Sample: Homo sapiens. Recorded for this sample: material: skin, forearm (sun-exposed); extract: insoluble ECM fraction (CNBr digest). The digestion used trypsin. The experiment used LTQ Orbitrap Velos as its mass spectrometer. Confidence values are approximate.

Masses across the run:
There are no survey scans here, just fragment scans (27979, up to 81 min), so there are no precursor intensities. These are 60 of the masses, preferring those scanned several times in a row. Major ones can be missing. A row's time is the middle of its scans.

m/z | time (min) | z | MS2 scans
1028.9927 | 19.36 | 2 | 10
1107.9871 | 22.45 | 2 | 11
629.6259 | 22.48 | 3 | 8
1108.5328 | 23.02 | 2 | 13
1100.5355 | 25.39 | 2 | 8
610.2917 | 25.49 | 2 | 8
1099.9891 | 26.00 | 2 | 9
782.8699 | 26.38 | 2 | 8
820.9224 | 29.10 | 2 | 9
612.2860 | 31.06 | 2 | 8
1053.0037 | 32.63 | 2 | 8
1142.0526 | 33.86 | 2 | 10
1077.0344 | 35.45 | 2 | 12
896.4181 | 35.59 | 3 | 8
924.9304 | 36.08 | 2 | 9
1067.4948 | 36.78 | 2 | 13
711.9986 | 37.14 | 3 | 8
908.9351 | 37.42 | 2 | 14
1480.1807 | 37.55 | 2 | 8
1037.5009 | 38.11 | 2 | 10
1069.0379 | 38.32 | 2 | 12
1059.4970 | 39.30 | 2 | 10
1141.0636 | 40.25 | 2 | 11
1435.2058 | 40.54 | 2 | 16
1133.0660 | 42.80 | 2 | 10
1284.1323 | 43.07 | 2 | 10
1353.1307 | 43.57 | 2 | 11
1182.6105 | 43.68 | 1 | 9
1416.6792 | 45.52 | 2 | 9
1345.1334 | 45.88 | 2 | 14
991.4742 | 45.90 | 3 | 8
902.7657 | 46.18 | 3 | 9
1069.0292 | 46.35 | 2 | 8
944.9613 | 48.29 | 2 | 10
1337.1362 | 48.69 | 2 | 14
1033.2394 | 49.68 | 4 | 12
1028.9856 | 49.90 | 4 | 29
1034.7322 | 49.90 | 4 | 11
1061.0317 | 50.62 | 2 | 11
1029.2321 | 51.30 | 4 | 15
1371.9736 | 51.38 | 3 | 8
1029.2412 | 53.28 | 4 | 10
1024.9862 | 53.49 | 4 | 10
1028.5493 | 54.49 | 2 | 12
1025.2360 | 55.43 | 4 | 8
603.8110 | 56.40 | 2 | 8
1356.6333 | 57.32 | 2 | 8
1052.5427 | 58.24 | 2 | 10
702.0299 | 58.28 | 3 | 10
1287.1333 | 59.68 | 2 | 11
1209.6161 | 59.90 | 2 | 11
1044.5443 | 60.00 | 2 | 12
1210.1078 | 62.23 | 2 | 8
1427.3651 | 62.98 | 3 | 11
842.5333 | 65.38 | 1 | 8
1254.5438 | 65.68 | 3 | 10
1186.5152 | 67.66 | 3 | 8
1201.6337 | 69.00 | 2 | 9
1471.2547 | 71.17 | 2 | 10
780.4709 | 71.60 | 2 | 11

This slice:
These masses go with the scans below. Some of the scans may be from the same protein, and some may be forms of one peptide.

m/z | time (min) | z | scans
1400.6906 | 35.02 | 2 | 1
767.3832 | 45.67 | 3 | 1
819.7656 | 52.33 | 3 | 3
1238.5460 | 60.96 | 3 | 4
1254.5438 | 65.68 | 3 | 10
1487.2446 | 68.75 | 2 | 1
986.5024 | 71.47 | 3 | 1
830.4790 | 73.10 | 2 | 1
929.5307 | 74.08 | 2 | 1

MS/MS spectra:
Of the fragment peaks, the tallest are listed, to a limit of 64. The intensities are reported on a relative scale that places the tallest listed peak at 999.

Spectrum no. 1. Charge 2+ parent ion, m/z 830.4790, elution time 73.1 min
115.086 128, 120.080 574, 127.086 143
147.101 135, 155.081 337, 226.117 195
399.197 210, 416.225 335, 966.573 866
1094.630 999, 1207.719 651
Marked peaks: 416.225 -> y4, 966.573 -> y10, 1094.630 -> y12 +GA, 1207.719 -> y13 +L, 155.081 -> b2 +GP, 399.197 -> y4-NH3, 127.086 -> a2, 226.117 -> internal-PQ
What it could be:
1. GPQGLLGAPGILGLPGSR	0.90

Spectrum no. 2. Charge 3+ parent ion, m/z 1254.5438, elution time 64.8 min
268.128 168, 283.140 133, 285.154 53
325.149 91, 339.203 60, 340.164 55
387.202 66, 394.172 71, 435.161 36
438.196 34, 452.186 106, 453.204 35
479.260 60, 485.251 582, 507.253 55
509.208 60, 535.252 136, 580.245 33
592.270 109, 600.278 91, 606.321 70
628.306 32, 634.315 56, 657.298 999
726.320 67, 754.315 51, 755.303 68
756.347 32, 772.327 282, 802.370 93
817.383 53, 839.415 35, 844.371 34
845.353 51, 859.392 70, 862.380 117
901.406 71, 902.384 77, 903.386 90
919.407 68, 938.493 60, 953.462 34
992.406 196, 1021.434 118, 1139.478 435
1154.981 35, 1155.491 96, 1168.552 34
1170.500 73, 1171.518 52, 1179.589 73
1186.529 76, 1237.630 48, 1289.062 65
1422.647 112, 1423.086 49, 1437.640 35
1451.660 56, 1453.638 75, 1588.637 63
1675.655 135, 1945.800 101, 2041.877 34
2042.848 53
Marked peaks: 485.251 -> y3 +FYR, 600.278 -> y4 +D, 657.298 -> y5 +G, 772.327 -> y6 +D, 992.406 -> y8 +GY, 1139.478 -> y9 +F, 1588.637 -> y14, 1675.655 -> y15 +S, 2041.877 -> y19, 1021.434 -> y19 2+, 1154.981 -> y22 2+ +PP[Oxidation]G, 862.380 -> b9, 919.407 -> b10 +G, 1186.529 -> b13 +PP[Oxidation]G, 1453.638 -> b16 +P[Oxidation]PG, 754.315 -> y6-H2O, 755.303 -> y6-NH3, 844.371 -> b9-H2O, 845.353 -> b9-NH3, 902.384 -> b10-NH3, 268.128 -> internal-GPP[Oxidation], 325.149 -> internal-GPP[Oxidation]G, 438.196 -> internal-P[Oxidation]GP[Oxidation]PG, 535.252 -> internal-PP[Oxidation]GP[Oxidation]PG
What it could be:
1. GP[Oxidation]QGHQGP[Oxidation]AGPP[Oxidation]GP[Oxidation]PGPP[Oxidation]GP[Oxidation]PGVSGGGYDFGYDGDFYR	0.10
2. GP[Oxidation]QGHQGP[Oxidation]AGP[Oxidation]PGPP[Oxidation]GPP[Oxidation]GP[Oxidation]PGVSGGGYDFGYDGDFYR	0.10
3. GP[Oxidation]QGHQGP[Oxidation]AGP[Oxidation]PGP[Oxidation]PGPP[Oxidation]GPP[Oxidation]GVSGGGYDFGYDGDFYR	0.10
4. something unlisted	0.70
These differ only in where the modification sits.

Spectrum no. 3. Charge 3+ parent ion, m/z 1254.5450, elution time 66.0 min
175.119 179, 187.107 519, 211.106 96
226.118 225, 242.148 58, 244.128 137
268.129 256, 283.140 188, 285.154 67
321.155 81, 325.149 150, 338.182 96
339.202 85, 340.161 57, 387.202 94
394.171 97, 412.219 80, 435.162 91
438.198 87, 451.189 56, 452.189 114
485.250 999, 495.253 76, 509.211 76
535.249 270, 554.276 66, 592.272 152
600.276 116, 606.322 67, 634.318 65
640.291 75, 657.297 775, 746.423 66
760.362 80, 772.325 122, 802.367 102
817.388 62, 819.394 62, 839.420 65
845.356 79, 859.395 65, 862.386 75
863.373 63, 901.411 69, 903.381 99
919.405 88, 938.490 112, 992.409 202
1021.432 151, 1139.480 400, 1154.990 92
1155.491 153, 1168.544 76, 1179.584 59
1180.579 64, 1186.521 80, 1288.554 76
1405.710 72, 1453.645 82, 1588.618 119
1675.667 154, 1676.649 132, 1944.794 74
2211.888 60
Marked peaks: 175.119 -> y1 +R, 338.182 -> y2 +Y, 485.250 -> y3 +F, 600.276 -> y4 +D, 657.297 -> y5 +G, 772.325 -> y6 +D, 992.409 -> y8 +GY, 1139.480 -> y9 +F, 1588.618 -> y14, 1675.667 -> y15 +S, 1944.794 -> y18 +P[Oxidation]GV, 1021.432 -> y19 2+ +P, 1154.990 -> y22 2+ +PP[Oxidation]G, 1288.554 -> y25 2+ +PP[Oxidation]G, 283.140 -> b3 +GPQ, 340.161 -> b4 +G, 1186.521 -> b13, 1453.645 -> b16 +PP[Oxidation]G, 321.155 -> y2-NH3, 187.107 -> internal-VS, 211.106 -> internal-PP[Oxidation], 226.118 -> internal-PQ, 244.128 -> internal-GVS, 268.129 -> internal-P[Oxidation]GP, 325.149 -> internal-GPP[Oxidation]G, 438.198 -> internal-P[Oxidation]GPP[Oxidation]G, 535.249 -> internal-P[Oxidation]GPP[Oxidation]GP, 1155.491 -> y22 2+ isotope
What it could be:
1. GPQGHQGP[Oxidation]AGP[Oxidation]P[Oxidation]GPP[Oxidation]GPP[Oxidation]GPP[Oxidation]GVSGGGYDFGYDGDFYR	0.15
2. GPQGH[Oxidation]QGP[Oxidation]AGPP[Oxidation]GP[Oxidation]PGPP[Oxidation]GPP[Oxidation]GVSGGGYDFGYDGDFYR	0.10
3. GP[Oxidation]QGHQGP[Oxidation]AGPP[Oxidation]GP[Oxidation]PGPP[Oxidation]GPP[Oxidation]GVSGGGYDFGYDGDFYR	0.10
4. something unlisted	0.65
These differ only in where the modification sits.

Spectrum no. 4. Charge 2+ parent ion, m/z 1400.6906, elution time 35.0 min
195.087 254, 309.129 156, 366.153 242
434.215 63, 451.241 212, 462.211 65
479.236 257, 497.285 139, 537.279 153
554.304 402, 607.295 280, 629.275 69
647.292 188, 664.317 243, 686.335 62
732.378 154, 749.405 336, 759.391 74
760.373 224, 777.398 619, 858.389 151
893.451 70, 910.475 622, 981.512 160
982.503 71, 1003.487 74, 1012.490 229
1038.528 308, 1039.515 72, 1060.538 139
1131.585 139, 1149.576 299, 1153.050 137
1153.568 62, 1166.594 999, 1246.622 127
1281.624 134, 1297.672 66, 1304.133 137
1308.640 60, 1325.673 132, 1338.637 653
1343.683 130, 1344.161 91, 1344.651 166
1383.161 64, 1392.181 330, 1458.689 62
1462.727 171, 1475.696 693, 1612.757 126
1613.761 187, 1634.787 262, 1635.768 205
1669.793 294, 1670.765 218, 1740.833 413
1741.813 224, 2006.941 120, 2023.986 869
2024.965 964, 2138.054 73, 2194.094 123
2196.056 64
Marked peaks: 497.285 -> y5, 554.304 -> y6 +G, 910.475 -> y10, 981.512 -> y11 +A, 1038.528 -> y12 +G, 1166.594 -> y13 +Q, 1281.624 -> y14 +D, 1338.637 -> y15 +G, 1475.696 -> y16 +H, 1612.757 -> y17 +H, 1669.793 -> y18 +G, 1740.833 -> y19 +A, 2023.986 -> y22 +P[Oxidation]GI, 1012.490 -> y22 2+, 2194.094 -> y24 +GL, 1246.622 -> y27 2+ +GLQ, 195.087 -> b2 +GH, 309.129 -> b3 +N, 366.153 -> b4 +G, 479.236 -> b5 +L, 607.295 -> b6 +Q, 664.317 -> b7 +G, 777.398 -> b8 +L, 1060.538 -> b11 +P[Oxidation]GI, 1131.585 -> b12 +A, 1325.673 -> b14 +GH, 1462.727 -> b15 +H, 760.373 -> b16 2+ +G, 1634.787 -> b17 +D, 537.279 -> y6-NH3, 893.451 -> y10-NH3, 1149.576 -> y13-NH3, 1458.689 -> y16-NH3, 2006.941 -> y22-NH3, 1003.487 -> y22-H2O 2+, 1153.050 -> y25-NH3 2+, 462.211 -> b5-NH3, 647.292 -> b7-NH3, 759.391 -> b8-H2O, 1308.640 -> b14-NH3, 451.241 -> a5, 749.405 -> a8, 1297.672 -> a14, 1392.181 -> parent-NH3 2+, 1613.761 -> y17 isotope
What it could be:
1. GHNGLQGLP[Oxidation]GIAGHHGDQGAP[Oxidation]GSVGPAGPR	0.70
2. something unlisted	0.30

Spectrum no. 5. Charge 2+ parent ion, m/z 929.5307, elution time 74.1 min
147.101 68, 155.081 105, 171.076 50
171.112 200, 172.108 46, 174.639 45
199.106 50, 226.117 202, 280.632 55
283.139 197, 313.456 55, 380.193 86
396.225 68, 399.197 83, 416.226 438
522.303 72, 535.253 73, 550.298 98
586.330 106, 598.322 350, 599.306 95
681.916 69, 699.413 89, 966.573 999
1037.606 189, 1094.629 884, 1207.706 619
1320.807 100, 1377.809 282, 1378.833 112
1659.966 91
Against scan 1, this peptide measures about 198.10 Da heavier. Shared peaks include that scan's y4, y10, y12 and y13.
Marked peaks: 416.226 -> y4, 586.330 -> y6 +GL, 699.413 -> y7 +L, 966.573 -> y10 +PGI, 1037.606 -> y11 +A, 1094.629 -> y12 +G, 1207.706 -> y13 +L, 1320.807 -> y14 +L, 1377.809 -> y15 +G, 1659.966 -> y18 +GPQ, 199.106 -> b2 +TP, 399.197 -> y4-NH3, 171.112 -> a2, 155.081 -> internal-PG, 226.117 -> internal-PQ, 283.139 -> internal-GPQ, 380.193 -> internal-PGPQ, 396.225 -> internal-PQGL, 550.298 -> internal-PGPQGL
What it could be:
1. TPGPQGLLGAPGILGLPGSR	0.99

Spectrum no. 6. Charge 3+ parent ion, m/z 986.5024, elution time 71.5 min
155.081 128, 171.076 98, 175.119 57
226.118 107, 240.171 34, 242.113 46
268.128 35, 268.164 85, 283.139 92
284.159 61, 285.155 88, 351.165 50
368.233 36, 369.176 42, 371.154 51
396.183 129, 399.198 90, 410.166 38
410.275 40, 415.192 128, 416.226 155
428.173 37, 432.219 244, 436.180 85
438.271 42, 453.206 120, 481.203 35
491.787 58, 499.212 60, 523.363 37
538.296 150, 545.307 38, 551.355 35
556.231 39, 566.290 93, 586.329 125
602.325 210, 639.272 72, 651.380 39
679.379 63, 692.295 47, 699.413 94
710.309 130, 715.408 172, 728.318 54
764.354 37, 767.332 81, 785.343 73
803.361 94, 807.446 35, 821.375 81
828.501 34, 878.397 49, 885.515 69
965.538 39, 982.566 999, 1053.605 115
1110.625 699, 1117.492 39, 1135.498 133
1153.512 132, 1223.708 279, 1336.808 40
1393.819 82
Marked peaks: 175.119 -> y1 +R, 432.219 -> y4 +P[Oxidation]GS, 545.307 -> y5 +L, 602.325 -> y6 +G, 715.408 -> y7 +L, 885.515 -> y9 +GI, 982.566 -> y10 +P, 491.787 -> y10 2+, 1053.605 -> y11 +A, 1110.625 -> y12 +G, 1223.708 -> y13 +L, 1393.819 -> y15 +GL, 155.081 -> b2 +GP, 242.113 -> b3 +S, 428.173 -> b5 +GE, 499.212 -> b6 +A, 556.231 -> b7 +G, 728.318 -> b9 +TA, 785.343 -> b10 +G, 1153.512 -> b14, 415.192 -> y4-NH3, 965.538 -> y10-NH3, 410.166 -> b5-H2O, 481.203 -> b6-H2O, 639.272 -> b8-H2O, 710.309 -> b9-H2O, 767.332 -> b10-H2O, 1135.498 -> b14-H2O, 171.076 -> internal-P[Oxidation]G, 226.118 -> internal-AGP, 268.128 -> internal-GPP[Oxidation], 268.164 -> internal-PGI, 283.139 -> internal-GAPG, 284.159 -> internal-GLP[Oxidation], 369.176 -> internal-PP[Oxidation]GT, 371.154 -> internal-PSGE, 438.271 -> internal-PGILG, 551.355 -> internal-PGILGL
What it could be:
1. GPSGEAGTAGPP[Oxidation]GTP[Oxidation]GP[Oxidation]QGLLGAPGILGLP[Oxidation]GSR	0.65
2. something unlisted	0.35

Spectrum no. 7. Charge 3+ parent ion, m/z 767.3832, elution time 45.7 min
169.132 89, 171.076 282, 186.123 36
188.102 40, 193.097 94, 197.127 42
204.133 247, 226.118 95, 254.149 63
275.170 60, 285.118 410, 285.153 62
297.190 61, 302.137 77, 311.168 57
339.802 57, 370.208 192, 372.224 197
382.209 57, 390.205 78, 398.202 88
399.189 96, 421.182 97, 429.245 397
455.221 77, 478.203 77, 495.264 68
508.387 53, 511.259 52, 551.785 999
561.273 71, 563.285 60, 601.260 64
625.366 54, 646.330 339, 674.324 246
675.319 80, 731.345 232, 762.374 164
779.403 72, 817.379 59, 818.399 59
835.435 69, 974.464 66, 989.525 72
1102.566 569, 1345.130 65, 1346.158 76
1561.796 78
Marked peaks: 204.133 -> y2 +GK, 275.170 -> y3 +A, 372.224 -> y4 +P, 429.245 -> y5 +G, 625.366 -> y7 +PV, 989.525 -> y11, 495.264 -> y11 2+, 1102.566 -> y12 +P[Oxidation], 551.785 -> y12 2+, 675.319 -> b7, 186.123 -> y2-H2O, 601.260 -> b6-NH3, 193.097 -> a2, 169.132 -> internal-PV-CO, 171.076 -> internal-P[Oxidation]G, 197.127 -> internal-PV, 226.118 -> internal-GPA, 254.149 -> internal-GPV, 285.118 -> internal-P[Oxidation]GN, 382.209 -> internal-NIGP, 398.202 -> internal-P[Oxidation]GNI, 421.182 -> internal-P[Oxidation]GP[Oxidation]H, 455.221 -> internal-P[Oxidation]GNIG, 478.203 -> internal-P[Oxidation]GP[Oxidation]HG, 561.273 -> internal-P[Oxidation]HGPVG
What it could be:
1. GYP[Oxidation]GNIGPVGAAGAP[Oxidation]GP[Oxidation]HGPVGPAGK	0.25
2. GYP[Oxidation]GNIGPVGAAGAP[Oxidation]GPHGP[Oxidation]VGPAGK	0.10
3. GYP[Oxidation]GNIGPVGAAGAP[Oxidation]GPH[Oxidation]GPVGPAGK	0.05
4. something unlisted	0.60
These differ only in where the modification sits.

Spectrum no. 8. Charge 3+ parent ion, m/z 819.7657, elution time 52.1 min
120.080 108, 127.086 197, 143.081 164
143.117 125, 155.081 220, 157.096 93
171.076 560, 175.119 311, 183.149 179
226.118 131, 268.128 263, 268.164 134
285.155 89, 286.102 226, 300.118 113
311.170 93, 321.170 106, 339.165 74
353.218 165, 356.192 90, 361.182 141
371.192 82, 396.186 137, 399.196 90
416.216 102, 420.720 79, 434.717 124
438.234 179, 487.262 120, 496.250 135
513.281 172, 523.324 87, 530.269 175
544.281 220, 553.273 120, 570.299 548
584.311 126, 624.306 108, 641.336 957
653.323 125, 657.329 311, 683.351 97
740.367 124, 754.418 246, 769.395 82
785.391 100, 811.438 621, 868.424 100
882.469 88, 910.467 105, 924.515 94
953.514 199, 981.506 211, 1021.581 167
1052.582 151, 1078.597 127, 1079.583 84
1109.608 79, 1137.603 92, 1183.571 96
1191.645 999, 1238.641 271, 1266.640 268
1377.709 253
Marked peaks: 175.119 -> y1 +R, 570.299 -> y6, 641.336 -> y7 +A, 321.170 -> y7 2+, 754.418 -> y8 +I, 811.438 -> y9 +G, 924.515 -> y10 +L, 1021.581 -> y11 +P, 1078.597 -> y12 +G, 1191.645 -> y13 +P[Oxidation], 1377.709 -> y15 +GE, 513.281 -> b5, 683.351 -> b7 +P[Oxidation]G, 910.467 -> b10 +VAG, 981.506 -> b11 +A, 1137.603 -> b13 +VG, 1266.640 -> b14 +E, 399.196 -> y4-NH3, 553.273 -> y6-NH3, 624.306 -> y7-NH3, 496.250 -> b5-NH3, 953.514 -> a11, 1109.608 -> a13, 1238.641 -> a14, 127.086 -> internal-GP-CO, 143.081 -> internal-P[Oxidation]G-CO, 155.081 -> internal-GP, 157.096 -> internal-GV, 171.076 -> internal-P[Oxidation]G, 226.118 -> internal-AGP, 268.128 -> internal-P[Oxidation]GP, 268.164 -> internal-GPL, 285.155 -> internal-GVAG, 300.118 -> internal-GEP[Oxidation], 339.165 -> internal-AGPP[Oxidation], 438.234 -> internal-P[Oxidation]GPLG
What it could be:
1. GERGLP[Oxidation]GVAGAVGEP[Oxidation]GPLGIAGPP[Oxidation]GAR	0.75
2. something unlisted	0.25

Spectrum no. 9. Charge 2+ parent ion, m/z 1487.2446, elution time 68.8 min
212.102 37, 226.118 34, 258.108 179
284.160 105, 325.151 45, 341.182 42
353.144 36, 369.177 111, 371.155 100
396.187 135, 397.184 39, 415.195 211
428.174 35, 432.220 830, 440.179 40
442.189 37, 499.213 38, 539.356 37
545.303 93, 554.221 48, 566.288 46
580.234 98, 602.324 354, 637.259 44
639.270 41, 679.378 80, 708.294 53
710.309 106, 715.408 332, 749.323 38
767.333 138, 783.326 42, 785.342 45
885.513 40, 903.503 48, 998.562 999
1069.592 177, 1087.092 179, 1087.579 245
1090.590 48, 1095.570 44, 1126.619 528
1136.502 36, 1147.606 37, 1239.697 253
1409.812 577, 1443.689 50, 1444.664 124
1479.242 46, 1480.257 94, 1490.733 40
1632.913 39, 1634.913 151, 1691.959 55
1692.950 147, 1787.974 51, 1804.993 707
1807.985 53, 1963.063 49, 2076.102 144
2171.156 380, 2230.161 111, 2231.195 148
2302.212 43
Marked peaks: 432.220 -> y4, 545.303 -> y5 +L, 602.324 -> y6 +G, 715.408 -> y7 +L, 885.513 -> y9 +GI, 998.562 -> y10 +P[Oxidation], 1069.592 -> y11 +A, 1126.619 -> y12 +G, 1239.697 -> y13 +L, 1409.812 -> y15 +GL, 1634.913 -> y17 +PQ, 1804.993 -> y19 +P[Oxidation]G, 1963.063 -> y21 +GT, 2076.102 -> y22 +P[Oxidation], 428.174 -> b5, 499.213 -> b6 +A, 785.342 -> b10, 415.195 -> y4-NH3, 1787.974 -> y19-NH3, 2171.156 -> y23-H2O, 639.270 -> b8-H2O, 710.309 -> b9-H2O, 767.333 -> b10-H2O, 226.118 -> internal-PQ, 258.108 -> internal-GEA, 284.160 -> internal-P[Oxidation]GI, 341.182 -> internal-GLP[Oxidation]G, 369.177 -> internal-TP[Oxidation]GP, 371.155 -> internal-PSGE, 396.187 -> internal-P[Oxidation]GPQ, 442.189 -> internal-PSGEA, 566.288 -> internal-P[Oxidation]GPQGL
What it could be:
1. GPSGEAGTAGP[Oxidation]P[Oxidation]GTP[Oxidation]GPQGLLGAP[Oxidation]GILGLP[Oxidation]GSR	0.75
2. something unlisted	0.25

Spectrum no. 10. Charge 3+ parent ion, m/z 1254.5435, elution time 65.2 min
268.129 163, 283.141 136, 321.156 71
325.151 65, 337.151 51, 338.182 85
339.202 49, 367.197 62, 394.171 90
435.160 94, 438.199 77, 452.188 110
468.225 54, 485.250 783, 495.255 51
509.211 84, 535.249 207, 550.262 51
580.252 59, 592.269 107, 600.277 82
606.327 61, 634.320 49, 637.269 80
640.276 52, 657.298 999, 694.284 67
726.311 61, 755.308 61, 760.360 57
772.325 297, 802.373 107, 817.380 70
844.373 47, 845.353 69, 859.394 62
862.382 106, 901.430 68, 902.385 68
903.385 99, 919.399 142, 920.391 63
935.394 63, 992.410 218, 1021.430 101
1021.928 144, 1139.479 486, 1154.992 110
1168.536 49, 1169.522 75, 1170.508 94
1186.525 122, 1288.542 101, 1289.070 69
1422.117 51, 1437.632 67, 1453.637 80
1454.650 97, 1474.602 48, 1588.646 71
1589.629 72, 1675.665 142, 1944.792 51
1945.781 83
Marked peaks: 338.182 -> y2 +YR, 485.250 -> y3 +F, 600.277 -> y4 +D, 657.298 -> y5 +G, 772.325 -> y6 +D, 935.394 -> y7 +Y, 992.410 -> y8 +G, 1139.479 -> y9 +F, 1474.602 -> y12 +GYD, 1588.646 -> y14 +GG, 1675.665 -> y15 +S, 1944.792 -> y18 +P[Oxidation]GV, 1021.430 -> y19 2+ +P, 1154.992 -> y22 2+ +PP[Oxidation]G, 1288.542 -> y25 2+ +P[Oxidation]PG, 1422.117 -> y28 2+ +PP[Oxidation]G, 509.211 -> b5, 637.269 -> b6 +Q, 694.284 -> b7 +G, 862.382 -> b9 +PA, 919.399 -> b10 +G, 1186.525 -> b13 +PP[Oxidation]G, 1453.637 -> b16 +P[Oxidation]PG, 321.156 -> y2-NH3, 468.225 -> y3-NH3, 640.276 -> y5-NH3, 755.308 -> y6-NH3, 844.373 -> b9-H2O, 845.353 -> b9-NH3, 902.385 -> b10-NH3, 268.129 -> internal-GPP[Oxidation], 283.141 -> internal-QGP, 325.151 -> internal-GPP[Oxidation]G, 367.197 -> internal-PP[Oxidation]GV, 438.199 -> internal-P[Oxidation]GP[Oxidation]PG, 452.188 -> internal-P[Oxidation]QGH[Oxidation], 535.249 -> internal-PP[Oxidation]GP[Oxidation]PG, 1021.928 -> y19 2+ isotope, 1454.650 -> b16 isotope, 1945.781 -> y18 isotope
What it could be:
1. GP[Oxidation]QGH[Oxidation]QGPAGPP[Oxidation]GP[Oxidation]PGPP[Oxidation]GPP[Oxidation]GVSGGGYDFGYDGDFYR	0.35
2. something unlisted	0.65

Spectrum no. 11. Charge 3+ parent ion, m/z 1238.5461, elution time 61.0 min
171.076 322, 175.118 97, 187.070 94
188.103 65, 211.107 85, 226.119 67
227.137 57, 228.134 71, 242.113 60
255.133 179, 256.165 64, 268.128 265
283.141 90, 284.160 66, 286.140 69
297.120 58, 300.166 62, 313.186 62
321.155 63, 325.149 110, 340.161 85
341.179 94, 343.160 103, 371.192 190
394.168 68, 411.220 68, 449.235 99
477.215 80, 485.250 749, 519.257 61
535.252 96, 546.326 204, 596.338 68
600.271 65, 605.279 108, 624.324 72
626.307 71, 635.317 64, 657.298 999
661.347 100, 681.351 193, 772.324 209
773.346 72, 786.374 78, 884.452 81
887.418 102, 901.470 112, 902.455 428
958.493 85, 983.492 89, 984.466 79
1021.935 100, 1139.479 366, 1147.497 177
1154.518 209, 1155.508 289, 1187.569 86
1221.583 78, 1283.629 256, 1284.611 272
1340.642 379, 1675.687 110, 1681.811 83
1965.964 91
Marked peaks: 175.118 -> y1 +R, 485.250 -> y3 +FY, 600.271 -> y4 +D, 657.298 -> y5 +G, 772.324 -> y6 +D, 1139.479 -> y9 +FGY, 283.141 -> b3 +GPQ, 340.161 -> b4 +G, 477.215 -> b5 +H, 605.279 -> b6 +Q, 887.418 -> b10, 984.466 -> b11 +P, 1154.518 -> b13 +P[Oxidation]G, 321.155 -> y2-NH3, 226.119 -> internal-GPA, 268.128 -> internal-GPP[Oxidation], 325.149 -> internal-GPP[Oxidation]G, 341.179 -> internal-PGVS, 519.257 -> internal-PP[Oxidation]GPPG, 535.252 -> internal-PP[Oxidation]GPP[Oxidation]G
What it could be:
1. GPQGHQGPAGPP[Oxidation]GPP[Oxidation]GPP[Oxidation]GPPGVSGGGYDFGYDGDFYR	0.15
2. GPQGHQGPAGPP[Oxidation]GPP[Oxidation]GPPGPP[Oxidation]GVSGGGYDFGYDGDFYR	0.15
3. something unlisted	0.70
These differ only in where the modification sits.

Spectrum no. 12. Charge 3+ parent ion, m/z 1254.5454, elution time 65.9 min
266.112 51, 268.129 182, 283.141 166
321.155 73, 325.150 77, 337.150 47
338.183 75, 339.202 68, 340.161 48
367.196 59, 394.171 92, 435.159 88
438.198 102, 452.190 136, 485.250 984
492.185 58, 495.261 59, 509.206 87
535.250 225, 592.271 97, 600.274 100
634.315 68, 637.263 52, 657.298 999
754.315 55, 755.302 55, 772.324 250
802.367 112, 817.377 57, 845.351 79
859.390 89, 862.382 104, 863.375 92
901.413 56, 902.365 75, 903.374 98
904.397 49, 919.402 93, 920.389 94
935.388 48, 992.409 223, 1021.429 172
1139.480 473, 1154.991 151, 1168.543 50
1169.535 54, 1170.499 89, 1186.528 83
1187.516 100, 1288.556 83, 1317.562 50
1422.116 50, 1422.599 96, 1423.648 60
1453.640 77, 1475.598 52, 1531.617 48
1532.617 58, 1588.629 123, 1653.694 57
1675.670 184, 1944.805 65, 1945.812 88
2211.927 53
Marked peaks: 338.183 -> y2 +YR, 485.250 -> y3 +F, 600.274 -> y4 +D, 657.298 -> y5 +G, 772.324 -> y6 +D, 935.388 -> y7 +Y, 992.409 -> y8 +G, 1139.480 -> y9 +F, 1531.617 -> y13, 1588.629 -> y14 +G, 1675.670 -> y15 +S, 1944.805 -> y18 +P[Oxidation]GV, 1021.429 -> y19 2+ +P, 2211.927 -> y21 +P[Oxidation]G, 1154.991 -> y22 2+ +P, 1288.556 -> y25 2+ +PP[Oxidation]G, 1422.116 -> y28 2+ +PP[Oxidation]G, 509.206 -> b5, 637.263 -> b6 +Q, 862.382 -> b9 +GPA, 919.402 -> b10 +G, 1186.528 -> b13 +PP[Oxidation]G, 1453.640 -> b16 +PP[Oxidation]G, 321.155 -> y2-NH3, 754.315 -> y6-H2O, 755.302 -> y6-NH3, 492.185 -> b5-NH3, 845.351 -> b9-NH3, 902.365 -> b10-NH3, 268.129 -> internal-GPP[Oxidation], 283.141 -> internal-QGP, 325.150 -> internal-GPP[Oxidation]G, 367.196 -> internal-PP[Oxidation]GV, 438.198 -> internal-P[Oxidation]GPP[Oxidation]G, 452.190 -> internal-P[Oxidation]QGH[Oxidation], 535.250 -> internal-PP[Oxidation]GPP[Oxidation]G, 1532.617 -> y13 isotope, 1945.812 -> y18 isotope
What it could be:
1. GP[Oxidation]QGH[Oxidation]QGPAGPP[Oxidation]GPP[Oxidation]GPP[Oxidation]GPP[Oxidation]GVSGGGYDFGYDGDFYR	0.25
2. something unlisted	0.75

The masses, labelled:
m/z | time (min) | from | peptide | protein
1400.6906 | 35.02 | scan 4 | GHNGLQGLP[Oxidation]GIAGHHGDQGAP[Oxidation]GSVGPAGPR (uncertain) | COL1A2, if the peptide is right
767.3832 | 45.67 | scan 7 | GYP[Oxidation]GNIGPVGAAGAP[Oxidation]GP[Oxidation]HGPVGPAGK (only a guess) | COL1A2, if the peptide is right
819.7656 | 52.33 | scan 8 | GERGLP[Oxidation]GVAGAVGEP[Oxidation]GPLGIAGPP[Oxidation]GAR (uncertain) | COL1A2, if the peptide is right
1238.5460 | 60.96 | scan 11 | GPQGHQGPAGPP[Oxidation]GPP[Oxidation]GPP[Oxidation]GPPGVSGGGYDFGYDGDFYR (only a guess) | COL1A2, if the peptide is right
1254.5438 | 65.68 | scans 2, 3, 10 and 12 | GP[Oxidation]QGH[Oxidation]QGPAGPP[Oxidation]GP[Oxidation]PGPP[Oxidation]GPP[Oxidation]GVSGGGYDFGYDGDFYR (only a guess) | COL1A2, if the peptide is right
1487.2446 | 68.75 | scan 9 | GPSGEAGTAGP[Oxidation]P[Oxidation]GTP[Oxidation]GPQGLLGAP[Oxidation]GILGLP[Oxidation]GSR (uncertain) | COL1A2, if the peptide is right
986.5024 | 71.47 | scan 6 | GPSGEAGTAGPP[Oxidation]GTP[Oxidation]GP[Oxidation]QGLLGAPGILGLP[Oxidation]GSR (uncertain) | COL1A2, if the peptide is right
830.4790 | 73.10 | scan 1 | GPQGLLGAPGILGLPGSR | COL1A2
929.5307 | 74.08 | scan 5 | TPGPQGLLGAPGILGLPGSR | COL1A2

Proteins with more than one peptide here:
- Scans 1 and 5: 2 peptides of Collagen alpha-2(I) chain (COL1A2, P08123). These scans cover residues 860-879 of its 1366 residues. Scans 2, 3, 4, 6, 7, 8, 9, 10, 11 and 12 may belong here too.